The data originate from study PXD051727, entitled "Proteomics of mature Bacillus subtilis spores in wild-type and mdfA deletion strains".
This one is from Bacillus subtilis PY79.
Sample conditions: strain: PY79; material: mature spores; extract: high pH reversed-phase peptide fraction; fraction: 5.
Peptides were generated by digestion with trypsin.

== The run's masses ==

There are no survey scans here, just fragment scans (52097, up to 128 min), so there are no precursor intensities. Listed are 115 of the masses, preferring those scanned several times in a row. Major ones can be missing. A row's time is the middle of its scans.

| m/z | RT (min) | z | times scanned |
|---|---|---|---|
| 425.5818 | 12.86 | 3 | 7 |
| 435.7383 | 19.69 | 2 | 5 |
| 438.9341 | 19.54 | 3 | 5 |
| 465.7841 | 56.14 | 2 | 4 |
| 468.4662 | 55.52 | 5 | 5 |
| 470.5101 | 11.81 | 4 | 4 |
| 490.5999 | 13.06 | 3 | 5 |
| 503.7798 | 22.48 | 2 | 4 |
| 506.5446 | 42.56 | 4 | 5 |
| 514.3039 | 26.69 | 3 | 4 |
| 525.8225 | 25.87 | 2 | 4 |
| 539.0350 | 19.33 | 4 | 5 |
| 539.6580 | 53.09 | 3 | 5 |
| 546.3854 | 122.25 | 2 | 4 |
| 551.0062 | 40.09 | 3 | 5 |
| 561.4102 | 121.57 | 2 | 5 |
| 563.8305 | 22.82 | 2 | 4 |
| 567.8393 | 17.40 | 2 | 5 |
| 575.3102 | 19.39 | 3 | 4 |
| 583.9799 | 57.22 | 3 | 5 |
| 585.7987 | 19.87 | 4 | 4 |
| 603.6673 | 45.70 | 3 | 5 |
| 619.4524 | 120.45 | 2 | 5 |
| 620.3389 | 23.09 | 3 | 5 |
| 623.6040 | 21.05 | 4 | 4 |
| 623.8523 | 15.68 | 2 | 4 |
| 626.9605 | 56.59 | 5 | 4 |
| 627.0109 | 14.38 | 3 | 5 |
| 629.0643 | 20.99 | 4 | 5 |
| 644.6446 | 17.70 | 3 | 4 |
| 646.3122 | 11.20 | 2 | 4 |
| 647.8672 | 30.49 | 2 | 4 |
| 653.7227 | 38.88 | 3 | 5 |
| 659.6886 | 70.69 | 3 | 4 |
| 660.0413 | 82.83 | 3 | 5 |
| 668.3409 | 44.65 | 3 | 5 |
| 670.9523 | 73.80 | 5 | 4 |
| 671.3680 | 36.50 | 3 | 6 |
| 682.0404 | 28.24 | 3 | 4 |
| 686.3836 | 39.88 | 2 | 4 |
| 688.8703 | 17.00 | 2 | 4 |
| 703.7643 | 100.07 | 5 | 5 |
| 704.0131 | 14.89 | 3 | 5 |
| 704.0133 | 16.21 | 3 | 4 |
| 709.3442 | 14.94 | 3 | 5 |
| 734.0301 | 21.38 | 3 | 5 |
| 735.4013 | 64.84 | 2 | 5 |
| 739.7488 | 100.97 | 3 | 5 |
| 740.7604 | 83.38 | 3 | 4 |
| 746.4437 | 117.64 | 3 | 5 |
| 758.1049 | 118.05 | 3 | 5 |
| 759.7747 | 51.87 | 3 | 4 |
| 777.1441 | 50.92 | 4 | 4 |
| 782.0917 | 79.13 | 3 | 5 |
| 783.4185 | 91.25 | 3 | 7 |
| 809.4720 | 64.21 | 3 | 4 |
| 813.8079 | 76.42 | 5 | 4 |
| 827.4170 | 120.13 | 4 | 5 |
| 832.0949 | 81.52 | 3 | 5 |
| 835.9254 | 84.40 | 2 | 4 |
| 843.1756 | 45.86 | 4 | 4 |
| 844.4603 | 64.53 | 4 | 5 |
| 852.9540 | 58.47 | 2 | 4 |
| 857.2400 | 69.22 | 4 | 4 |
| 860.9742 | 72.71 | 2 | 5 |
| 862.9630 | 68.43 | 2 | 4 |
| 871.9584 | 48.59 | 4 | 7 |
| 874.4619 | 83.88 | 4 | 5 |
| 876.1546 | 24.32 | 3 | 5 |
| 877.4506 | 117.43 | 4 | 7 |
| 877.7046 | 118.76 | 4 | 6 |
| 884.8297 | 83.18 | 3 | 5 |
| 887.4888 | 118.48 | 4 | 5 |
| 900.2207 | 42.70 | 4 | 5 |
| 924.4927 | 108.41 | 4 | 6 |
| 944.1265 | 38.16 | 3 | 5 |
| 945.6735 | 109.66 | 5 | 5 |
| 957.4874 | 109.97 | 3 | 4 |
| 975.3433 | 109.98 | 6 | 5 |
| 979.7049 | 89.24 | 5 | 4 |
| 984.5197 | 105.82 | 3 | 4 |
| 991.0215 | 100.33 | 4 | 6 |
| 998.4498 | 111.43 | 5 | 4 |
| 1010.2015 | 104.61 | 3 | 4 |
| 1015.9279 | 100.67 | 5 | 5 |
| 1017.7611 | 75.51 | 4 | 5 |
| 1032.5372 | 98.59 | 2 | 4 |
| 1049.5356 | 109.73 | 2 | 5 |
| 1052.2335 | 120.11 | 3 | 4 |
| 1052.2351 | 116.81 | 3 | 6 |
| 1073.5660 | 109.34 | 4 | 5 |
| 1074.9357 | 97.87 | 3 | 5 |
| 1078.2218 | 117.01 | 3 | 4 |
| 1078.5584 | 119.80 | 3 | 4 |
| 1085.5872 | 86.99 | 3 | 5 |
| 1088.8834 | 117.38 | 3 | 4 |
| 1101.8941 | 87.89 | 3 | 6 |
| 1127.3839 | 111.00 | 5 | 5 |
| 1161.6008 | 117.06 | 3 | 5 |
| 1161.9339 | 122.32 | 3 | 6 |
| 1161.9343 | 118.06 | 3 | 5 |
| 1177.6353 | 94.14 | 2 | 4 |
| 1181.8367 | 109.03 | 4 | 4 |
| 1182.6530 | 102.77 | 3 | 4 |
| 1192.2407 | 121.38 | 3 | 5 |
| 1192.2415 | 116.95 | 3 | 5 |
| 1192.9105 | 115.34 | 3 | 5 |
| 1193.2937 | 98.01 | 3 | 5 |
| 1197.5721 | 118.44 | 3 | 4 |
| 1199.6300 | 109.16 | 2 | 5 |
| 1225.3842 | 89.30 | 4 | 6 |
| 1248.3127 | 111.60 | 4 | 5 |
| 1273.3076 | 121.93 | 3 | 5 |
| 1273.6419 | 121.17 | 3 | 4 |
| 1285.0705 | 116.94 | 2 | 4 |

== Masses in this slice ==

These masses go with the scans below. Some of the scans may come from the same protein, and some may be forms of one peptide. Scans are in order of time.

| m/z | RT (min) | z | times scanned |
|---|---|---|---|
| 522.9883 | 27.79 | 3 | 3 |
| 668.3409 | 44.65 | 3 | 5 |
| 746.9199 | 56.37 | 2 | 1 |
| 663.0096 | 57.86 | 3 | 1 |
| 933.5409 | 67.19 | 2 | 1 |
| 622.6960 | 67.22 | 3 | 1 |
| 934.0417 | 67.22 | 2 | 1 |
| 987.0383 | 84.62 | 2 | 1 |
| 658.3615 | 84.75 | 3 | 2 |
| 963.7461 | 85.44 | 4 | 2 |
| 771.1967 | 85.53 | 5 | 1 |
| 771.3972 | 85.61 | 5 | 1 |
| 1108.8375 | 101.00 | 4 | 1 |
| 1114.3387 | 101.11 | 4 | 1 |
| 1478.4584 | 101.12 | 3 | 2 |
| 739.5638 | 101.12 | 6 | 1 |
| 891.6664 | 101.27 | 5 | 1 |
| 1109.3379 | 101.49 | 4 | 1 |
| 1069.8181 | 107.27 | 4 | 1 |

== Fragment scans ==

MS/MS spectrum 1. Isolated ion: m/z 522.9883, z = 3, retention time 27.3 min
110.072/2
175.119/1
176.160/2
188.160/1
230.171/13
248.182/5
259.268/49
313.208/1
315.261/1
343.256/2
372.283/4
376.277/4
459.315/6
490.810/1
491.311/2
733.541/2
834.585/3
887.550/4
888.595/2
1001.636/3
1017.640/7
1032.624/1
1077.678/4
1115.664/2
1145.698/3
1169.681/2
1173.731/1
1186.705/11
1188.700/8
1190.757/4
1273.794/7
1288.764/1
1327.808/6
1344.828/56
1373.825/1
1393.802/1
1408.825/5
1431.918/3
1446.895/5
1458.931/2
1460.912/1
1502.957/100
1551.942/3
Ranking:
1. (+229.16)-M(+15.99)INETK(+229.16)K(+229.16) (90%)
Fragment assignments:
- y1, 376.277
- y2, 733.541
- y3, 834.585
- y5, 1077.678
- y6, 1190.757
- y6-17, 1173.731
- cleaved tag, 230.171

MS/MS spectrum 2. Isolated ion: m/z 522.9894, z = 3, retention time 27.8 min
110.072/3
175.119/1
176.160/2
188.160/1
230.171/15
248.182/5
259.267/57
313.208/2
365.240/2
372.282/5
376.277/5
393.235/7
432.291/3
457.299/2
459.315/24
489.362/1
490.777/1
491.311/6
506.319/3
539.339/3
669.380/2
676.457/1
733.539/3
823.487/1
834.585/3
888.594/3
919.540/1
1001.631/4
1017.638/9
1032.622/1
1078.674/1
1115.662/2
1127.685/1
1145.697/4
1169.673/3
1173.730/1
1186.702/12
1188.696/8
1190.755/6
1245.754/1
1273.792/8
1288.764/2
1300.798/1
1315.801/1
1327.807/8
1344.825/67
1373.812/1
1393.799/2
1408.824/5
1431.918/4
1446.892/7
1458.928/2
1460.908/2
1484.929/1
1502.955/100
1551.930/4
The same precursor as scan 1. Shared peaks include scan 1's y1, y2, y3 and y6.
Ranking:
1. (+229.16)-M(+15.99)INETK(+229.16)K(+229.16) (90%)
Fragment assignments:
- y1, 376.277
- y2, 733.539
- y3, 834.585
- y5^2+, 539.339
- y6, 1190.755
- y6-17, 1173.730
- b4-64, 669.380
- b6-64, 1127.685
- cleaved tag, 230.171

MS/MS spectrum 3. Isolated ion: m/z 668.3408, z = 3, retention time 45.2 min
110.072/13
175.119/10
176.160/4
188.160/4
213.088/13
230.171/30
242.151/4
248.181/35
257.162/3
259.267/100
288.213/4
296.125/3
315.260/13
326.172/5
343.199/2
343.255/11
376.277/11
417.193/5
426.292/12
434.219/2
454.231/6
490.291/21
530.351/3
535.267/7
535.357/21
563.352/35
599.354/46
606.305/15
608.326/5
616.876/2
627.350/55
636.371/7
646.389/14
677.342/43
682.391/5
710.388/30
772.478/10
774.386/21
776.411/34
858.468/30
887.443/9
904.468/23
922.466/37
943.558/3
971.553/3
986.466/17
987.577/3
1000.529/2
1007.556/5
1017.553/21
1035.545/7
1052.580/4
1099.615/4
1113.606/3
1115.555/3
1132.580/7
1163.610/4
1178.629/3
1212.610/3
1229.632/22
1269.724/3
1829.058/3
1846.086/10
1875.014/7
Ranking:
1. (+229.16)-IM(+15.99)HM(+15.99)PDLQVAATC(+57.02)VR (99%)
Fragment assignments:
- y1, 175.119
- y3, 434.219
- y4, 535.267
- y5, 606.305
- y6, 677.342
- y7, 776.411
- y8, 904.468
- y9, 1017.553
- y10, 1132.580
- y11, 1229.632
- b1, 343.255
- b2, 490.291
- b3, 627.350
- b4, 774.386
- b6, 986.466
- y2-17, 257.162
- y3-17, 417.193
- y8-17, 887.443
- y9-17, 1000.529
- y10-17, 1115.555
- y11-17, 1212.610
- b2-64, 426.292
- b3-64, 563.352
- b4-64, 710.388
- b6-64, 922.466
- b7-64, 1035.545
- b8-64, 1163.610
- a1, 315.260
- a3, 599.354
- PD internal, 213.088
- LQ internal, 242.151
- PDL internal, 326.172
- VAAT internal, 343.199
- PDLQ internal, 454.231
- imm(H), 110.072
- cleaved tag, 230.171

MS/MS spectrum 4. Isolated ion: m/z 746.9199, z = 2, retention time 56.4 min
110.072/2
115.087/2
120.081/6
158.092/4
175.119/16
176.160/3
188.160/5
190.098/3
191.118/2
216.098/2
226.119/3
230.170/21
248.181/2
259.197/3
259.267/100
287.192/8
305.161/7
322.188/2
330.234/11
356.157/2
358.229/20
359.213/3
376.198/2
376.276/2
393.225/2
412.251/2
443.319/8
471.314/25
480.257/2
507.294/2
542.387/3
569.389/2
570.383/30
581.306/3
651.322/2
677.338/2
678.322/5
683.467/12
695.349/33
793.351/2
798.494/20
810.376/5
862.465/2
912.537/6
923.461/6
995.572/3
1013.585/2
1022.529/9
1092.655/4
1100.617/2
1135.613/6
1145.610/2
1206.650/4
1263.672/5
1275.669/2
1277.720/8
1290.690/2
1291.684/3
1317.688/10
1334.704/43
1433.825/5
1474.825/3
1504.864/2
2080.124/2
Ranking:
1. (+229.16)-GAIVIDNTSAFR (99%)
Fragment assignments:
- y1, 175.119
- y2, 322.188
- y3, 393.225
- y4, 480.257
- y5, 581.306
- y6, 695.349
- y7, 810.376
- y8, 923.461
- y9, 1022.529
- y10, 1135.613
- y11, 1206.650
- b1, 287.192
- b2, 358.229
- b3, 471.314
- b4, 570.383
- b5, 683.467
- b6, 798.494
- b7, 912.537
- b8, 1013.585
- b9, 1100.617
- y1-17, 158.092
- y2-17, 305.161
- y3-17, 376.198
- y6-18, 677.338
- y6-17, 678.322
- y7-17, 793.351
- b8-18, 995.572
- a1, 259.197
- a2, 330.234
- a3, 443.319
- a4, 542.387
- NT internal, 216.098
- imm(F), 120.081
- cleaved tag, 230.170

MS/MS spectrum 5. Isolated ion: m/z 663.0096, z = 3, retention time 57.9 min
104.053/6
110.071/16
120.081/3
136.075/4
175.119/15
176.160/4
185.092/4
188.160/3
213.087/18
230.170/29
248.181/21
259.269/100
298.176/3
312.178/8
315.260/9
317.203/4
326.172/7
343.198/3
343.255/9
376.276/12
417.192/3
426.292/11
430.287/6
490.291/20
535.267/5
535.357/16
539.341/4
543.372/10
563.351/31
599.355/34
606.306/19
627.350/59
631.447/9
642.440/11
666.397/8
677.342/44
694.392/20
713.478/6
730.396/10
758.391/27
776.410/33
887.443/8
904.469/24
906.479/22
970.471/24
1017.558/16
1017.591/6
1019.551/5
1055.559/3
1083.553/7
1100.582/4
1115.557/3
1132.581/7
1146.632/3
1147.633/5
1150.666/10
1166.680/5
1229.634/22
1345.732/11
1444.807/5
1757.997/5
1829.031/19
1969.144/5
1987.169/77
Compared with scan 3, this peptide measures about 15.99 Da lighter. Shared peaks include scan 3's y4, y5, y6, y7, y8, y9, y10 and y11. Shifted by that mass: scan 3's b4 to 758.391, b6 to 970.471.
Ranking:
1. (+229.16)-IM(+15.99)HMPDLQVAATC(+57.02)VR (99%)
Fragment assignments:
- y1, 175.119
- y4, 535.267
- y5, 606.306
- y6, 677.342
- y7, 776.410
- y8, 904.469
- y9, 1017.558
- y10, 1132.581
- y11, 1229.634
- b1, 343.255
- b2, 490.291
- b3, 627.350
- b4, 758.391
- b6, 970.471
- b7, 1083.553
- y3-17, 417.192
- y8-17, 887.443
- y10-17, 1115.557
- b2-64, 426.292
- b3-64, 563.351
- b4-64, 694.392
- b7-64, 1019.551
- a1, 315.260
- a3, 599.355
- a4, 730.396
- a7, 1055.559
- PD-28 internal, 185.092
- PD internal, 213.087
- PDL internal, 326.172
- VAAT internal, 343.198
- imm(M), 104.053
- imm(H), 110.071
- cleaved tag, 230.170

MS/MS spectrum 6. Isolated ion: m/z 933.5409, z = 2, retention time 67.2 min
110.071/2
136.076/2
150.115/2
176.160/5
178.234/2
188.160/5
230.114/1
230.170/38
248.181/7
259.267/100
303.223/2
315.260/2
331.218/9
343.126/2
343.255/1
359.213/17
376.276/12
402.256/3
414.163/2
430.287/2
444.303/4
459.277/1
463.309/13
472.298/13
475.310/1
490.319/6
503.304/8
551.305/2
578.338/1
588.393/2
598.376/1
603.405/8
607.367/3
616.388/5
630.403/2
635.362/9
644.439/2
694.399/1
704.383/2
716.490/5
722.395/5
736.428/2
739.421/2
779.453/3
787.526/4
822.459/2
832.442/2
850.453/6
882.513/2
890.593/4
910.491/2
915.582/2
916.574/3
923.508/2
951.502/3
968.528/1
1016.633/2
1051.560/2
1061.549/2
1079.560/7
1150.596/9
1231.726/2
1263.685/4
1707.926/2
Ranking:
1. (+229.16)-ELYSQTQAILNK(+229.16) (99%)
Fragment assignments:
- y1, 376.276
- y2, 490.319
- y3, 603.405
- y4, 716.490
- y5, 787.526
- y6, 915.582
- y7, 1016.633
- y9, 1231.726
- b1, 359.213
- b2, 472.298
- b3, 635.362
- b4, 722.395
- b5, 850.453
- b6, 951.502
- b7, 1079.560
- b8, 1150.596
- b9, 1263.685
- b4-18, 704.383
- b5-18, 832.442
- b7-18, 1061.549
- a1, 331.218
- a2, 444.303
- a3, 607.367
- a4, 694.399
- a5, 822.459
- a6, 923.508
- a7, 1051.560
- imm(Y), 136.076
- cleaved tag, 230.170

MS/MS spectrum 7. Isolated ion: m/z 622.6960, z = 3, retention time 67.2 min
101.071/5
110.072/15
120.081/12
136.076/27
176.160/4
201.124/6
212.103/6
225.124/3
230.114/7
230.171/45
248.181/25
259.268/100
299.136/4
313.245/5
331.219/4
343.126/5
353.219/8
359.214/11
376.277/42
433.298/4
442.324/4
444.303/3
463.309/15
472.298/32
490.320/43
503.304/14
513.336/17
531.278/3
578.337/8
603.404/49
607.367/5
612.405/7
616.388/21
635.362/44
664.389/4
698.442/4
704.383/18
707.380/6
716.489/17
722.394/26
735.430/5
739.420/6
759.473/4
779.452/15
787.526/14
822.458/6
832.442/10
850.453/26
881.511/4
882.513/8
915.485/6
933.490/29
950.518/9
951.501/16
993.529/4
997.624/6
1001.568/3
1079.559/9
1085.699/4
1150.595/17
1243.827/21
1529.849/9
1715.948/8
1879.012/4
The same neutral mass as scan 6, at another charge and at about the same time. Shared peaks include scan 6's b6, b7, b8, y1, y2, y3, y4 and y5.
Ranking:
1. (+229.16)-ELYSQTQAILNK(+229.16) (99%)
Fragment assignments:
- y1, 376.277
- y2, 490.320
- y3, 603.404
- y4, 716.489
- y5, 787.526
- b1, 359.214
- b2, 472.298
- b3, 635.362
- b4, 722.394
- b5, 850.453
- b6, 951.501
- b7, 1079.559
- b8, 1150.595
- b4-18, 704.383
- b5-18, 832.442
- b6-18, 933.490
- a1, 331.219
- a2, 444.303
- a3, 607.367
- a5, 822.458
- QT-18 internal, 212.103
- QT internal, 230.114
- imm(Q), 101.071
- imm(Y), 136.076
- cleaved tag, 230.171

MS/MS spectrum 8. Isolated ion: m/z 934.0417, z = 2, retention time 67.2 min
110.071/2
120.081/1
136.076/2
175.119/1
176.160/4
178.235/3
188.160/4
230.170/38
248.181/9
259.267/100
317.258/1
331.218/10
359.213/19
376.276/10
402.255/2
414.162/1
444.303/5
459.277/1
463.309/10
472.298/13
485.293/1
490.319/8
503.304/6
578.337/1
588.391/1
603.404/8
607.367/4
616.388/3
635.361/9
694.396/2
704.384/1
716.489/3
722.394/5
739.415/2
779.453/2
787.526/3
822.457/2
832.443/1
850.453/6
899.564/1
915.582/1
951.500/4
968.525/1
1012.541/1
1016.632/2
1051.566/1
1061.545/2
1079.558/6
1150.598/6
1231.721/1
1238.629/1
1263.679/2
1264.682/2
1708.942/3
Ranking:
1. (+229.16)-ELYSQTQAILNK(+229.16) picked at isotope +1 (99%)
Fragment assignments:
- y1, 376.276
- y2, 490.319
- y3, 603.404
- y4, 716.489
- y5, 787.526
- y6, 915.582
- y7, 1016.632
- y9, 1231.721
- b1, 359.213
- b2, 472.298
- b3, 635.361
- b4, 722.394
- b5, 850.453
- b6, 951.500
- b7, 1079.558
- b8, 1150.598
- b9, 1263.679
- b4-18, 704.384
- b5-18, 832.443
- b7-18, 1061.545
- a1, 331.218
- a2, 444.303
- a3, 607.367
- a4, 694.396
- a5, 822.457
- a7, 1051.566
- imm(Y), 136.076
- cleaved tag, 230.170
- b9 iso1, 1264.682

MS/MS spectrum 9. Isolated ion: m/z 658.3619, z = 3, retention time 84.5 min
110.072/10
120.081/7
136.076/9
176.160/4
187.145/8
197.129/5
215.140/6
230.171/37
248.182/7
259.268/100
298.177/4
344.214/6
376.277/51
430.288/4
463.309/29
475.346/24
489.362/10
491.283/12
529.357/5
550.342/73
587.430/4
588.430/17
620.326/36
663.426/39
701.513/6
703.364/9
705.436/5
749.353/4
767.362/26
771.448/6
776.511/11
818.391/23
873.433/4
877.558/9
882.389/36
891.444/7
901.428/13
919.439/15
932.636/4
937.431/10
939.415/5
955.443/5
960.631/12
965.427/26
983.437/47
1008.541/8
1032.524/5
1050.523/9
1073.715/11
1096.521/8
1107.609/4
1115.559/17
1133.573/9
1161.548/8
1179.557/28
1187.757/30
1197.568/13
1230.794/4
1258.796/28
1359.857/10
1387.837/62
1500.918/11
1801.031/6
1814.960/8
Ranking:
1. (+229.16)-NFEM(+15.99)DTLTLLSSK(+229.16) (99%)
Fragment assignments:
- y1, 376.277
- y2, 463.309
- y3, 550.342
- y4, 663.426
- y5, 776.511
- y6, 877.558
- b1, 344.214
- b2, 491.283
- b3, 620.326
- b4, 767.362
- b5, 882.389
- b6, 983.437
- b7, 1096.521
- b8, 1197.568
- b4-64, 703.364
- b4-18, 749.353
- b5-64, 818.391
- b6-64, 919.439
- b6-18, 965.427
- b7-64, 1032.524
- b8-64, 1133.573
- b8-18, 1179.557
- a6, 955.443
- TL-28 internal, 187.145
- TL-18 internal, 197.129
- TL internal, 215.140
- imm(F), 120.081
- cleaved tag, 230.171
Probably mixed in: (+229.16)-K(+229.16)YPLLNAEIQGDELIVK(+229.16) (4+), giving y2 475.346, y3 588.430, y4 701.513, b4 960.631, b5 1073.715, b6 1187.757, b7 1258.796, b8 1387.837, b9 1500.918, b12 1801.031

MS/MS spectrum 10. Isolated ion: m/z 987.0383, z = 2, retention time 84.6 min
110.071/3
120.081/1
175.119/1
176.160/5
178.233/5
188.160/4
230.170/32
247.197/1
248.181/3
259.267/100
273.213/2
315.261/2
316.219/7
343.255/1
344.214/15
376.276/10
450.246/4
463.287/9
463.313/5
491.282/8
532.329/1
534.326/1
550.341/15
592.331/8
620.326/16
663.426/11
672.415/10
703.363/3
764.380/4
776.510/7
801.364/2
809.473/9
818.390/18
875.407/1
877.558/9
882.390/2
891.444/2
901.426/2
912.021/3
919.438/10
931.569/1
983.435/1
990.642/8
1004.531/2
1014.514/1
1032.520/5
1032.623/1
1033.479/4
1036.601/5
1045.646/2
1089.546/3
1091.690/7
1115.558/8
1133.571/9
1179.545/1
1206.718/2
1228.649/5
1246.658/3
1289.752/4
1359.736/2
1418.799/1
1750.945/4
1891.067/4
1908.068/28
Same neutral mass as scan 9, in a different charge state and at about the same time. The peaks in common include scan 9's b5, b6, y1, y2, y3, y4, y5 and y6.
Ranking:
1. (+229.16)-NFEM(+15.99)DTLTLLSSK(+229.16) (99%)
Fragment assignments:
- y1, 376.276
- y2, 463.313
- y3, 550.341
- y4, 663.426
- y5, 776.510
- y6, 877.558
- y7, 990.642
- y8, 1091.690
- y9, 1206.718
- b1, 344.214
- b2, 491.282
- b3, 620.326
- b5, 882.390
- b6, 983.435
- y3-18, 532.329
- y10-64, 1289.752
- y11-64, 1418.799
- b4-64, 703.363
- b5-64, 818.390
- b6-64, 919.438
- b7-64, 1032.520
- b8-64, 1133.571
- b9-64, 1246.658
- b10-64, 1359.736
- a1, 316.219
- a2, 463.287
- a3, 592.331
- imm(F), 120.081
- cleaved tag, 230.170

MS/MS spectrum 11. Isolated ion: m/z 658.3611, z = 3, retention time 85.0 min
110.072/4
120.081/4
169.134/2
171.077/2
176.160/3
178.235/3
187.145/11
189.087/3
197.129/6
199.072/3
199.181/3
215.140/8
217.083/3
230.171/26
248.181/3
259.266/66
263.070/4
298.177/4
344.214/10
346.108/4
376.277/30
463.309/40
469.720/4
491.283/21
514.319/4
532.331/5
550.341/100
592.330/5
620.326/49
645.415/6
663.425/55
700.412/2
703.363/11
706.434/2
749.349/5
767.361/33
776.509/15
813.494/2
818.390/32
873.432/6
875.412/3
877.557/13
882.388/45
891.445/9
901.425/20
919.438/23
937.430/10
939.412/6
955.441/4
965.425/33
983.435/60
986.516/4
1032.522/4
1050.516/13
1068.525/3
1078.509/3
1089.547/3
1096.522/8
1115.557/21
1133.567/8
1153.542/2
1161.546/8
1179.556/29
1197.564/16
The same neutral mass as scan 10, at another charge and at about the same time. Shared peaks include that scan's b5, b6, y1, y2, y3, y4, y5 and y6.
Ranking:
1. (+229.16)-NFEM(+15.99)DTLTLLSSK(+229.16) (99%)
Fragment assignments:
- y1, 376.277
- y2, 463.309
- y3, 550.341
- y4, 663.425
- y5, 776.509
- y6, 877.557
- b1, 344.214
- b2, 491.283
- b3, 620.326
- b4, 767.361
- b5, 882.388
- b6, 983.435
- b7, 1096.522
- b8, 1197.564
- y3-18, 532.331
- y4-18, 645.415
- b4-64, 703.363
- b4-18, 749.349
- b5-64, 818.390
- b6-64, 919.438
- b6-18, 965.425
- b7-64, 1032.522
- b7-18, 1078.509
- b8-64, 1133.567
- b8-18, 1179.556
- a3, 592.330
- a6, 955.441
- a7, 1068.525
- TL-28 internal, 187.145
- DT-28 internal, 189.087
- TL-18 internal, 197.129
- DT-18 internal, 199.072
- TL internal, 215.140
- DT internal, 217.083
- M(+15.99)D internal, 263.070
- imm(F), 120.081
- cleaved tag, 230.171

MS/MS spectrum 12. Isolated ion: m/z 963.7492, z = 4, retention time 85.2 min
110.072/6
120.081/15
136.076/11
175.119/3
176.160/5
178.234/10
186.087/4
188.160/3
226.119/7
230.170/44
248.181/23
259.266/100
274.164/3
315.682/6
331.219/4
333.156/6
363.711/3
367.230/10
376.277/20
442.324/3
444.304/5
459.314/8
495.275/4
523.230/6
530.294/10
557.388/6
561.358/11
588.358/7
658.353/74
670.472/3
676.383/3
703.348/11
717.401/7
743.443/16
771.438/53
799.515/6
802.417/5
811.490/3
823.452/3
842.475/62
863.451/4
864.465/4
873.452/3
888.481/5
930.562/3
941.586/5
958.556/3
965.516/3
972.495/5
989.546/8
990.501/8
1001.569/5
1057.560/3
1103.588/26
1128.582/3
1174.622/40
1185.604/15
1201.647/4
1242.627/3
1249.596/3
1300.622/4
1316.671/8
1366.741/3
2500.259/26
Ranking:
1. (+229.16)-HYQIAFNAIPQIDK(+229.16)FQDNGYTFEEM(+15.99)K(+229.16) picked at isotope +1 (65%)
2. (+229.16)-HYQIAFNAIPQIDK(+229.16)FQDN(+0.98)GYTFEEM(+15.99)K(+229.16) (20%)
Fragment assignments for the first candidate:
- y1, 376.277
- y8, 1249.596
- b1, 367.230
- b2, 530.294
- b3, 658.353
- b4, 771.438
- b5, 842.475
- b6, 989.546
- b6^2+, 495.275
- b7, 1103.588
- b8, 1174.622
- y2-64, 459.314
- y3-64, 588.358
- y4-64, 717.401
- y5-64, 864.465
- y6-64, 965.516
- y7-64, 1128.582
- y8-64, 1185.604
- b10-18, 1366.741
- a4, 743.443
- NA internal, 186.087
- PQ internal, 226.119
- AFN internal, 333.156
- PQIDK(+229.16) internal, 811.490
- PQIDK(+229.16)F internal, 958.556
- imm(H), 110.072
- imm(F), 120.081
- imm(Y), 136.076
- cleaved tag, 230.170

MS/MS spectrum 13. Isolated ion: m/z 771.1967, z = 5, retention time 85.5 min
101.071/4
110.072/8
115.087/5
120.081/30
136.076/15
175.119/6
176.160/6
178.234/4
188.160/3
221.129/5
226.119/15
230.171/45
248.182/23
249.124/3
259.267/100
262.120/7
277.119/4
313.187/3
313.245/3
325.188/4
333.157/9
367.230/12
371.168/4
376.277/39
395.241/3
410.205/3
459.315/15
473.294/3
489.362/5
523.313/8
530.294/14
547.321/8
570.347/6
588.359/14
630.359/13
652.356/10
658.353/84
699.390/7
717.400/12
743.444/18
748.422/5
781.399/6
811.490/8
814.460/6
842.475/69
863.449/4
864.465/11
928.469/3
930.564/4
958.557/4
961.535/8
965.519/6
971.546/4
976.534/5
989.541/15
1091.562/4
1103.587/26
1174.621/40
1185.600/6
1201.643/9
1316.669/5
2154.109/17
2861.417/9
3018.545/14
Ranking:
1. (+229.16)-HYQIAFNAIPQIDK(+229.16)FQDN(+0.98)GYTFEEM(+15.99)K(+229.16) (75%)
Fragment assignments:
- y1, 376.277
- y2, 523.313
- y3, 652.356
- y4, 781.399
- y5, 928.469
- b1, 367.230
- b2, 530.294
- b3, 658.353
- b5, 842.475
- b6, 989.541
- b7, 1103.587
- b8, 1174.621
- y2-64, 459.315
- y3-64, 588.359
- y4-64, 717.400
- y5-64, 864.465
- y6-64, 965.519
- y8-64, 1185.600
- a3, 630.359
- TF-28 internal, 221.129
- PQ internal, 226.119
- TF internal, 249.124
- FN internal, 262.120
- FE internal, 277.119
- QIA internal, 313.187
- AFN internal, 333.157
- DK(+229.16) internal, 473.294
- DK(+229.16)FQ internal, 748.422
- PQIDK(+229.16) internal, 811.490
- PQIDK(+229.16)F internal, 958.557
- imm(Q), 101.071
- imm(H), 110.072
- imm(F), 120.081
- imm(Y), 136.076
- cleaved tag, 230.171

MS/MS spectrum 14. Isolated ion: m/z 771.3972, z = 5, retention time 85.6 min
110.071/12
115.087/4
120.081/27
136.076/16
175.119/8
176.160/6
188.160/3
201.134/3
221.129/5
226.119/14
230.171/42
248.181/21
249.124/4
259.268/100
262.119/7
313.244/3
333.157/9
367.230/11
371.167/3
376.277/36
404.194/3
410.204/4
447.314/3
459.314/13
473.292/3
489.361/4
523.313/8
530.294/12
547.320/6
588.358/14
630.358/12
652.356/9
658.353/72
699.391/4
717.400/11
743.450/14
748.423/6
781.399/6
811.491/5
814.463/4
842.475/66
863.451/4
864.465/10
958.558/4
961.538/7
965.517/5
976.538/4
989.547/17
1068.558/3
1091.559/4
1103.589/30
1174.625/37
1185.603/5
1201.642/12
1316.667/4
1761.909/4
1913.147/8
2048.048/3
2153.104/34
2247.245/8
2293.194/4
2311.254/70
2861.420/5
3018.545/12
Ranking:
1. (+229.16)-HYQIAFNAIPQIDK(+229.16)FQDN(+0.98)GYTFEEM(+15.99)K(+229.16) picked at isotope +1 (75%)
2. (+229.16)-HYQIAFNAIPQ(+0.98)IDK(+229.16)FQDNGYTFEEM(+15.99)K(+229.16) picked at isotope +1 (5%)
Fragment assignments for the first candidate:
- y1, 376.277
- y2, 523.313
- y3, 652.356
- y4, 781.399
- b1, 367.230
- b2, 530.294
- b3, 658.353
- b5, 842.475
- b6, 989.547
- b7, 1103.589
- b8, 1174.625
- y2-64, 459.314
- y3-64, 588.358
- y4-64, 717.400
- y5-64, 864.465
- y6-64, 965.517
- y8-64, 1185.603
- y13-64, 2048.048
- a3, 630.358
- TF-28 internal, 221.129
- PQ internal, 226.119
- TF internal, 249.124
- FN internal, 262.119
- AFN internal, 333.157
- AFNA internal, 404.194
- DK(+229.16) internal, 473.292
- DK(+229.16)FQ internal, 748.423
- PQIDK(+229.16) internal, 811.491
- PQIDK(+229.16)F internal, 958.558
- imm(H), 110.071
- imm(F), 120.081
- imm(Y), 136.076
- cleaved tag, 230.171

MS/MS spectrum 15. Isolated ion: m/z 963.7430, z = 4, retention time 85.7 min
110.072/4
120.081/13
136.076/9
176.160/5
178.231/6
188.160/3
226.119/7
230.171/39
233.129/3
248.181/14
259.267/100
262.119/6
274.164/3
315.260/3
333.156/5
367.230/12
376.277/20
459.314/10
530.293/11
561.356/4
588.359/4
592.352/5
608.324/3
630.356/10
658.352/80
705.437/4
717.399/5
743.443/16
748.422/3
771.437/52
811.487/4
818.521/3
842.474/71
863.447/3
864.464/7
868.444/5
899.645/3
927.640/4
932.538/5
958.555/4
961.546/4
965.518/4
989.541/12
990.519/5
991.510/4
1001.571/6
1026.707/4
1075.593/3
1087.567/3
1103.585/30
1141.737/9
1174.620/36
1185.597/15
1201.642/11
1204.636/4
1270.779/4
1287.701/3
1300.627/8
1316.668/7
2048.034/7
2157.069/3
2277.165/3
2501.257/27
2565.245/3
Ranking:
1. (+229.16)-HYQIAFNAIPQIDK(+229.16)FQDN(+0.98)GYTFEEM(+15.99)K(+229.16) (80%)
2. (+229.16)-HYQIAFNAIPQ(+0.98)IDK(+229.16)FQDNGYTFEEM(+15.99)K(+229.16) (5%)
Fragment assignments for the first candidate:
- y1, 376.277
- y17, 2565.245
- b1, 367.230
- b2, 530.293
- b3, 658.352
- b4, 771.437
- b5, 842.474
- b6, 989.541
- b7, 1103.585
- b8, 1174.620
- b9, 1287.701
- y2-64, 459.314
- y3-64, 588.359
- y4-64, 717.399
- y5-64, 864.464
- y6-64, 965.518
- y8-64, 1185.597
- y9-64, 1300.627
- y13-64, 2048.034
- y17-64, 2501.257
- a3, 630.356
- a4, 743.443
- a6, 961.546
- a7, 1075.593
- PQ internal, 226.119
- FN internal, 262.119
- AFN internal, 333.156
- DK(+229.16)FQ internal, 748.422
- PQIDK(+229.16) internal, 811.487
- PQIDK(+229.16)F internal, 958.555
- imm(H), 110.072
- imm(F), 120.081
- imm(Y), 136.076
- cleaved tag, 230.171

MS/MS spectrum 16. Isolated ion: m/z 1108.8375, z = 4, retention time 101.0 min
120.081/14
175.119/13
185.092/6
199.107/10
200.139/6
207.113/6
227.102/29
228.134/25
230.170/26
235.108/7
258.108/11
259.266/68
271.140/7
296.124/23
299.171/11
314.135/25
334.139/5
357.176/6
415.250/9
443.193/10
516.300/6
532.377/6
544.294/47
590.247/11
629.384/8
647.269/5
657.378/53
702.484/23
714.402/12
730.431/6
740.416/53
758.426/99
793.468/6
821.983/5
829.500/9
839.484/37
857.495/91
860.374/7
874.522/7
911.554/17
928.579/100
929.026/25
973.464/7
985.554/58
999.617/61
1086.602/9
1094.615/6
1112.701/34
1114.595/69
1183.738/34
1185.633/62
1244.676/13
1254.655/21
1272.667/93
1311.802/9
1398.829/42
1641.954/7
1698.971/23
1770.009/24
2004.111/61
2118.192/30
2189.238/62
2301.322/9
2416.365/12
Ranking:
1. (+229.16)-GQELTVQEASPESFEGVNIALFSAGGSVSQALAPEAVK(+229.16)R (99%)
Fragment assignments:
- y1, 175.119
- y2, 532.377
- y4, 702.484
- y6, 928.579
- y7, 999.617
- y8, 1112.701
- y9, 1183.738
- y10, 1311.802
- y11, 1398.829
- y14, 1641.954
- y15, 1698.971
- y16, 1770.009
- y17^2+, 929.026
- y18, 2004.111
- y20^2+, 1094.615
- y21, 2301.322
- b2, 415.250
- b3, 544.294
- b4, 657.378
- b5, 758.426
- b6, 857.495
- b7, 985.554
- b8, 1114.595
- b9, 1185.633
- b10, 1272.667
- y6-17, 911.554
- b5-18, 740.416
- b6-18, 839.484
- b10-18, 1254.655
- a3, 516.300
- a4, 629.384
- a5, 730.431
- a6, 829.500
- a8, 1086.602
- a10, 1244.676
- SP internal, 185.092
- PE-28 internal, 199.107
- VQ-28 internal, 200.139
- SF-28 internal, 207.113
- PE internal, 227.102
- VQ internal, 228.134
- SF internal, 235.108
- QE internal, 258.108
- GVN internal, 271.140
- SPE-18 internal, 296.124
- NIA internal, 299.171
- SPE internal, 314.135
- FEG internal, 334.139
- VQE internal, 357.176
- PESFE internal, 590.247
- PESFEG internal, 647.269
- imm(F), 120.081
- cleaved tag, 230.170

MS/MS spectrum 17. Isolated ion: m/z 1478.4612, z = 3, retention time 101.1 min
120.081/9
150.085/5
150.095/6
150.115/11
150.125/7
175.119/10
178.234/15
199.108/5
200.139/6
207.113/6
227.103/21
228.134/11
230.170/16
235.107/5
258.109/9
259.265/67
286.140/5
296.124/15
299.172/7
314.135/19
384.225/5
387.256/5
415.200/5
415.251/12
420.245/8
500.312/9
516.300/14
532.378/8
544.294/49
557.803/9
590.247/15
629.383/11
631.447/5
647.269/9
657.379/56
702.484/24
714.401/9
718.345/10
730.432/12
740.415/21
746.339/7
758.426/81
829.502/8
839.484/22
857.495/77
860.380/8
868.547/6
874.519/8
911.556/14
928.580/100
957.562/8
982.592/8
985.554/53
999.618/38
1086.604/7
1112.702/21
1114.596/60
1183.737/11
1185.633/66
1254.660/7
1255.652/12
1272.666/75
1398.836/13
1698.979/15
Ranking:
1. (+229.16)-GQELTVQEASPESFEGVNIALFSAGGSVSQALAPEAVK(+229.16)R picked at isotope +1 (95%)
2. (+229.16)-GQELTVQEASPESFEGVN(+0.98)IALFSAGGSVSQALAPEAVK(+229.16)R (5%)
Fragment assignments for the first candidate:
- y1, 175.119
- y2, 532.378
- y3, 631.447
- y4, 702.484
- y6, 928.580
- y7, 999.618
- y7^2+, 500.312
- y8, 1112.702
- y9, 1183.737
- y11, 1398.836
- y15, 1698.979
- b2, 415.251
- b3, 544.294
- b4, 657.379
- b5, 758.426
- b6, 857.495
- b7, 985.554
- b8, 1114.596
- b9, 1185.633
- b10, 1272.666
- y6-17, 911.556
- y7-17, 982.592
- b5-18, 740.415
- b6-18, 839.484
- b10-18, 1254.660
- a2, 387.256
- a3, 516.300
- a4, 629.383
- a5, 730.432
- a6, 829.502
- a7, 957.562
- a8, 1086.604
- PE-28 internal, 199.108
- VQ-28 internal, 200.139
- SF-28 internal, 207.113
- PE internal, 227.103
- VQ internal, 228.134
- SF internal, 235.107
- QE internal, 258.109
- EGV internal, 286.140
- SPE-18 internal, 296.124
- NIA internal, 299.172
- SPE internal, 314.135
- GVNI internal, 384.225
- PESFE internal, 590.247
- PESFEG internal, 647.269
- imm(F), 120.081
- cleaved tag, 230.170

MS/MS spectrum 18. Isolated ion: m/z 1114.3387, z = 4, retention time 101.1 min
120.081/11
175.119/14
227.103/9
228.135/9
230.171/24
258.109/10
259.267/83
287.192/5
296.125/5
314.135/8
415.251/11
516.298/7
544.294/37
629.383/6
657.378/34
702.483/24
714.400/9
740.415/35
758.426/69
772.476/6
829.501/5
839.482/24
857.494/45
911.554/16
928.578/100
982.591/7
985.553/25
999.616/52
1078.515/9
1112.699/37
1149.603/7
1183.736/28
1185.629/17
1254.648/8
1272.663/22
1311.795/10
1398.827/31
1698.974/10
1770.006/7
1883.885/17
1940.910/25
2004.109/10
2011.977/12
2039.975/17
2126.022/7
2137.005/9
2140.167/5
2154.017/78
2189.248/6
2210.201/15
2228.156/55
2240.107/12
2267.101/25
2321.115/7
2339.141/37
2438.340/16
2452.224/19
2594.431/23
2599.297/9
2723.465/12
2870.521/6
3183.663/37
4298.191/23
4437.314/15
Compared with scan 16, this peptide measures about 22.00 Da heavier. The peaks in common include that scan's y7, y8, y9, y10, y11, y15, y16 and y18.
Ranking:
1. (+229.16)-GQELTVQEASPESFEGVNIALFSAGGSVSQALAPEAVK(+229.16)R + a sodium ion in place of a proton (+21.982 Da) (site open) (90%)
Fragment assignments:
- y1, 175.119
- y4, 702.483
- y6, 928.578
- y7, 999.616
- y8, 1112.699
- y9, 1183.736
- y10, 1311.795
- y11, 1398.827
- y15, 1698.974
- y16, 1770.006
- y18, 2004.109
- b1, 287.192
- b2, 415.251
- b3, 544.294
- b4, 657.378
- b5, 758.426
- b6, 857.494
- b7, 985.553
- b9, 1185.629
- b10, 1272.663
- b15, 1883.885
- b16, 1940.910
- b17, 2039.975
- b18, 2154.017
- b19, 2267.101
- y6-17, 911.554
- y7-17, 982.591
- b5-18, 740.415
- b6-18, 839.482
- b10-18, 1254.648
- b18-17, 2137.005
- b20-17, 2321.115
- a3, 516.298
- a4, 629.383
- a6, 829.501
- a17, 2011.977
- a18, 2126.022
- PE internal, 227.103
- VQ internal, 228.135
- QE internal, 258.109
- imm(F), 120.081
- cleaved tag, 230.171

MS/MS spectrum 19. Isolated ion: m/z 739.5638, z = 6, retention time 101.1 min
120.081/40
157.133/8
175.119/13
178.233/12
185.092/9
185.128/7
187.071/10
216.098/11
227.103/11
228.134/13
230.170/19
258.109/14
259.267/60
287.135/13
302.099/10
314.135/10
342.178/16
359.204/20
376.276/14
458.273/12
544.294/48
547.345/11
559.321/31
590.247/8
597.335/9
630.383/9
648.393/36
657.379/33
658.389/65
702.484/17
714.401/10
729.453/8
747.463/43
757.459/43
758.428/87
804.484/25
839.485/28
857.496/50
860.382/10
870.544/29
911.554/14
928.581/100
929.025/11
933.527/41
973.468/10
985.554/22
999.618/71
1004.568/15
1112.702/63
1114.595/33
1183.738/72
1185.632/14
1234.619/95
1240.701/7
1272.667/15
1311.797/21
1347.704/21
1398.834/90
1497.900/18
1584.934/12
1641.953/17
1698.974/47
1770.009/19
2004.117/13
The same neutral mass as scan 16, in a different charge state and at about the same time. Recurring here: that scan's y9, y10, y11, y14, y15, y16, y17^2+ and y18.
Ranking:
1. (+229.16)-GQELTVQEASPESFEGVNIALFSAGGSVSQALAPEAVK(+229.16)R (99%)
Fragment assignments:
- y1, 175.119
- y4, 702.484
- y6, 928.581
- y7, 999.618
- y8, 1112.702
- y9, 1183.738
- y10, 1311.797
- y11, 1398.834
- y12, 1497.900
- y13, 1584.934
- y14, 1641.953
- y15, 1698.974
- y16, 1770.009
- y17^2+, 929.025
- y18, 2004.117
- b3, 544.294
- b4, 657.379
- b5, 758.428
- b6, 857.496
- b7, 985.554
- b8, 1114.595
- b9, 1185.632
- b10, 1272.667
- y6-17, 911.554
- b6-18, 839.485
- IA-28 internal, 157.133
- SP internal, 185.092
- IA internal, 185.128
- EG internal, 187.071
- SQ internal, 216.098
- PE internal, 227.103
- VQ internal, 228.134
- QE internal, 258.109
- SQA internal, 287.135
- SPE internal, 314.135
- PESFE internal, 590.247
- imm(F), 120.081
- cleaved tag, 230.170
Probably mixed in: (+229.16)-LGFTVGEADDLLVVTVPSR (3+), giving y3 359.204, y4 458.273, b3 547.345, y5 559.321, b4 648.393, y6 658.389, b5 747.463, y7 757.459, b6 804.484, y8 870.544, b7 933.527, b8 1004.568, b10 1234.619, b11 1347.704

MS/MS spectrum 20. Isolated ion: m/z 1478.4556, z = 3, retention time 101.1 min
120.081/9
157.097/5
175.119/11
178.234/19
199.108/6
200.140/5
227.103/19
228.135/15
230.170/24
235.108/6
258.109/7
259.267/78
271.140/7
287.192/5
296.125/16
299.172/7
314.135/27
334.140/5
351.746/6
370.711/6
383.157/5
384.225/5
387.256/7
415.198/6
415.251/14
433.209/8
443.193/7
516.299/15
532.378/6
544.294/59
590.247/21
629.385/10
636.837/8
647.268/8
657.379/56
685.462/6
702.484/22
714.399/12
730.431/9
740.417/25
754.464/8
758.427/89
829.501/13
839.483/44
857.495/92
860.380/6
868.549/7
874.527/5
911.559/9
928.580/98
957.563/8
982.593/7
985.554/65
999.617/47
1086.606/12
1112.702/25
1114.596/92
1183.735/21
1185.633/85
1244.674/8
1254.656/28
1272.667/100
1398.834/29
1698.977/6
Ranking:
1. (+229.16)-GQELTVQEASPESFEGVNIALFSAGGSVSQALAPEAVK(+229.16)R picked at isotope +1 (95%)
Fragment assignments:
- y1, 175.119
- y2, 532.378
- y4, 702.484
- y4^2+, 351.746
- y6, 928.580
- y7, 999.617
- y8, 1112.702
- y9, 1183.735
- y11, 1398.834
- y15, 1698.977
- b1, 287.192
- b2, 415.251
- b3, 544.294
- b4, 657.379
- b5, 758.427
- b6, 857.495
- b7, 985.554
- b8, 1114.596
- b9, 1185.633
- b10, 1272.667
- y4-17, 685.462
- y6-17, 911.559
- y7-17, 982.593
- b5-18, 740.417
- b6-18, 839.483
- b10-18, 1254.656
- a2, 387.256
- a3, 516.299
- a4, 629.385
- a5, 730.431
- a6, 829.501
- a7, 957.563
- a8, 1086.606
- a10, 1244.674
- GV internal, 157.097
- PE-28 internal, 199.108
- VQ-28 internal, 200.140
- PE internal, 227.103
- VQ internal, 228.135
- SF internal, 235.108
- QE internal, 258.109
- GVN internal, 271.140
- SPE-18 internal, 296.125
- NIA internal, 299.172
- SPE internal, 314.135
- FEG internal, 334.140
- GVNI internal, 384.225
- FEGV internal, 433.209
- PESFE internal, 590.247
- PESFEG internal, 647.268
- PEAVK(+229.16) internal, 754.464
- imm(F), 120.081
- cleaved tag, 230.170

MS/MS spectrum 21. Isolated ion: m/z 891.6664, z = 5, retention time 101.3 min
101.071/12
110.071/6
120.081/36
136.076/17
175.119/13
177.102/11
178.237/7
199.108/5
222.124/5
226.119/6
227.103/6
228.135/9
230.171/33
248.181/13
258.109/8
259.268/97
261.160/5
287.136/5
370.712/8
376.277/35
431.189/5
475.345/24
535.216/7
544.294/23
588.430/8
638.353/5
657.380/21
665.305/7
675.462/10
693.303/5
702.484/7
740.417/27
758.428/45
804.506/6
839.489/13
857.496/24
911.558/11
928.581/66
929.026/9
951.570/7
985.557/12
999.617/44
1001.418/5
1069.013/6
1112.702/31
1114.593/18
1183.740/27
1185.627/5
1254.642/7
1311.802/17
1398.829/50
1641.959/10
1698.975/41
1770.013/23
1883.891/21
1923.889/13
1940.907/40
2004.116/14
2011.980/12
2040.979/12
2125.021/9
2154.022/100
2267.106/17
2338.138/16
Same neutral mass as scan 18, at another charge and at about the same time. Shared peaks include that scan's y7, y8, y9, y10, y11, y15, y16 and y18.
Ranking:
1. (+229.16)-GQELTVQEASPESFEGVNIALFSAGGSVSQALAPEAVK(+229.16)R with a sodium ion in place of a proton (+21.982 Da) (unlocalised) (90%)
Fragment assignments:
- y1, 175.119
- y4, 702.484
- y6, 928.581
- y7, 999.617
- y8, 1112.702
- y9, 1183.740
- y10, 1311.802
- y11, 1398.829
- y14, 1641.959
- y15, 1698.975
- y16, 1770.013
- y17^2+, 929.026
- y18, 2004.116
- b3, 544.294
- b4, 657.380
- b5, 758.428
- b6, 857.496
- b7, 985.557
- b8, 1114.593
- b9, 1185.627
- b15, 1883.891
- b16, 1940.907
- b18, 2154.022
- b19, 2267.106
- b20, 2338.138
- y6-17, 911.558
- b5-18, 740.417
- b6-18, 839.489
- b16-17, 1923.889
- PE-28 internal, 199.108
- PE internal, 227.103
- VQ internal, 228.135
- QE internal, 258.109
- LF internal, 261.160
- SQA internal, 287.136
- imm(Q), 101.071
- imm(F), 120.081
- cleaved tag, 230.171

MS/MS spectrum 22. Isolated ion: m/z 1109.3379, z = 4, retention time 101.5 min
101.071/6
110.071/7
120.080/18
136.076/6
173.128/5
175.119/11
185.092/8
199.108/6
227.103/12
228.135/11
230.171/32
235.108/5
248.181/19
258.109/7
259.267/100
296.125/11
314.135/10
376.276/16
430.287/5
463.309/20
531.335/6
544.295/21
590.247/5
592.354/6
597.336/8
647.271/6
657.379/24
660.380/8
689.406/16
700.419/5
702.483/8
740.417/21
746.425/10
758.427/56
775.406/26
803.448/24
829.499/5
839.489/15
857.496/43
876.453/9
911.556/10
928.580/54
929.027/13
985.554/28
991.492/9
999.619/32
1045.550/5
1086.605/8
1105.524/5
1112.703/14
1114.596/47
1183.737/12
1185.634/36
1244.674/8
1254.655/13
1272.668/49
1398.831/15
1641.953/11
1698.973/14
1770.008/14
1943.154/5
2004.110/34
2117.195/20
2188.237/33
Ranking:
1. (+229.16)-GQELTVQEASPESFEGVN(+0.98)IALFSAGGSVSQALAPEAVK(+229.16)R picked at isotope +1 (45%)
2. (+229.16)-GQELTVQEASPESFEGVNIALFSAGGSVSQALAPEAVK(+229.16)R picked at isotope +2 (45%)
Fragment assignments for the first candidate:
- y1, 175.119
- y4, 702.483
- y6, 928.580
- y7, 999.619
- y8, 1112.703
- y9, 1183.737
- y11, 1398.831
- y14, 1641.953
- y15, 1698.973
- y16, 1770.008
- y17^2+, 929.027
- y18, 2004.110
- y19, 2117.195
- y20, 2188.237
- b3, 544.295
- b4, 657.379
- b5, 758.427
- b6, 857.496
- b7, 985.554
- b8, 1114.596
- b9, 1185.634
- b10, 1272.668
- y6-17, 911.556
- b5-18, 740.417
- b6-18, 839.489
- b10-18, 1254.655
- a6, 829.499
- a8, 1086.605
- a10, 1244.674
- SP internal, 185.092
- PE-28 internal, 199.108
- PE internal, 227.103
- VQ internal, 228.135
- SF internal, 235.108
- QE internal, 258.109
- SPE-18 internal, 296.125
- SPE internal, 314.135
- PESFE internal, 590.247
- PESFEG internal, 647.271
- imm(Q), 101.071
- imm(F), 120.080
- cleaved tag, 230.171

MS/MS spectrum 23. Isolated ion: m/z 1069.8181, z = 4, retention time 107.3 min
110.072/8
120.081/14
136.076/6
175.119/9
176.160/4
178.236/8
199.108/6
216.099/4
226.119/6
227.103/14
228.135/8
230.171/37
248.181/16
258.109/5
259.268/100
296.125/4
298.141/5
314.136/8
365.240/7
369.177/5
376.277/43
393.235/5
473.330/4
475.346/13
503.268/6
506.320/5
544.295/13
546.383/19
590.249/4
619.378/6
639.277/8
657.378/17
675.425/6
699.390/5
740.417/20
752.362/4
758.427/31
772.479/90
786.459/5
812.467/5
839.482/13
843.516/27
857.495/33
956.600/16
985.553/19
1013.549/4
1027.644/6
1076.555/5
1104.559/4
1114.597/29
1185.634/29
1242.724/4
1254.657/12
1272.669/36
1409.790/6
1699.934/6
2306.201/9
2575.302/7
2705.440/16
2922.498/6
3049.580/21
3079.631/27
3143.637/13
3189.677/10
Against scan 16, the neutral mass is about 156.08 Da lighter. Shared peaks include scan 16's b3, b4, b5, b6, b7, b8, b9 and b10. Shifted by that mass: scan 16's y9 to 1027.644 (y8 here), y11 to 1242.724 (y10 here).
Ranking:
1. (+229.16)-GQELTVQEASPESFEGVNIALFSAGGSVSQALAPEAVK(+229.16) (90%)
Fragment assignments:
- y1, 376.277
- y2, 475.346
- y3, 546.383
- y4, 675.425
- y5, 772.479
- y6, 843.516
- y7, 956.600
- y8, 1027.644
- y10, 1242.724
- b3, 544.295
- b4, 657.378
- b5, 758.427
- b6, 857.495
- b7, 985.553
- b8, 1114.597
- b9, 1185.634
- b10, 1272.669
- b5-18, 740.417
- b6-18, 839.482
- b10-18, 1254.657
- PE-28 internal, 199.108
- SQ internal, 216.099
- PE internal, 227.103
- VQ internal, 228.135
- QE internal, 258.109
- SPE-18 internal, 296.125
- APE internal, 298.141
- SPE internal, 314.136
- APEA internal, 369.177
- PESFE internal, 590.249
- imm(F), 120.081
- cleaved tag, 230.171

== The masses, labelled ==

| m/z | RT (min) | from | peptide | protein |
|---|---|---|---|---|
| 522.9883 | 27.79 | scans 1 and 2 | (+229.16)-M(+15.99)INETK(+229.16)K(+229.16) | asd |
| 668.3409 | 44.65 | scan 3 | (+229.16)-IM(+15.99)HM(+15.99)PDLQVAATC(+57.02)VR | asd |
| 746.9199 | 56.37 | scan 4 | (+229.16)-GAIVIDNTSAFR | asd |
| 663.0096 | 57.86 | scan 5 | (+229.16)-IM(+15.99)HMPDLQVAATC(+57.02)VR | asd |
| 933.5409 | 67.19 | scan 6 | (+229.16)-ELYSQTQAILNK(+229.16) | asd |
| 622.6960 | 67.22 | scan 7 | (+229.16)-ELYSQTQAILNK(+229.16) | asd |
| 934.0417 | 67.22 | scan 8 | (+229.16)-ELYSQTQAILNK(+229.16) picked at isotope +1 | asd |
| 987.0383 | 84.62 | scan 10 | (+229.16)-NFEM(+15.99)DTLTLLSSK(+229.16) | asd |
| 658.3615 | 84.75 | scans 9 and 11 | (+229.16)-NFEM(+15.99)DTLTLLSSK(+229.16) | asd |
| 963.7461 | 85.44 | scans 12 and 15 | (+229.16)-HYQIAFNAIPQIDK(+229.16)FQDN(+0.98)GYTFEEM(+15.99)K(+229.16) (uncertain) | asd |
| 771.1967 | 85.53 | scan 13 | (+229.16)-HYQIAFNAIPQIDK(+229.16)FQDN(+0.98)GYTFEEM(+15.99)K(+229.16) (uncertain) | asd, if the peptide is right |
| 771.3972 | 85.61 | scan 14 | (+229.16)-HYQIAFNAIPQIDK(+229.16)FQDN(+0.98)GYTFEEM(+15.99)K(+229.16) picked at isotope +1 (uncertain) | asd, if the peptide is right |
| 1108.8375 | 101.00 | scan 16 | (+229.16)-GQELTVQEASPESFEGVNIALFSAGGSVSQALAPEAVK(+229.16)R | asd |
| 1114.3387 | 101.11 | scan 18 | (+229.16)-GQELTVQEASPESFEGVNIALFSAGGSVSQALAPEAVK(+229.16)R plus a sodium ion in place of a proton (+21.982 Da), site not determined | asd |
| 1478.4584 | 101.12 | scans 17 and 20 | (+229.16)-GQELTVQEASPESFEGVNIALFSAGGSVSQALAPEAVK(+229.16)R picked at isotope +1 | asd |
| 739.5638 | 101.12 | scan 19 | (+229.16)-GQELTVQEASPESFEGVNIALFSAGGSVSQALAPEAVK(+229.16)R | asd |
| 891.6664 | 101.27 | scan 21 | (+229.16)-GQELTVQEASPESFEGVNIALFSAGGSVSQALAPEAVK(+229.16)R and a sodium ion in place of a proton (+21.982 Da), position not fixed by the fragments | asd |
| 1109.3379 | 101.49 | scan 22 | (+229.16)-GQELTVQEASPESFEGVN(+0.98)IALFSAGGSVSQALAPEAVK(+229.16)R picked at isotope +1 (uncertain) | asd |
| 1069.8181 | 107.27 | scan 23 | (+229.16)-GQELTVQEASPESFEGVNIALFSAGGSVSQALAPEAVK(+229.16) | asd |

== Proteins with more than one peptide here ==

- Scans 1, 2, 3, 4, 5, 6, 7, 8, 9, 10, 11, 12, 15, 16, 17, 18, 19, 20, 21, 22 and 23: 8 peptides of Aspartate-semialdehyde dehydrogenase (asd, Q04797). These scans cover residues 28-40, 51-101, 169-180 and 196-243 of its 346 residues. Scans 13 and 14 may belong here too.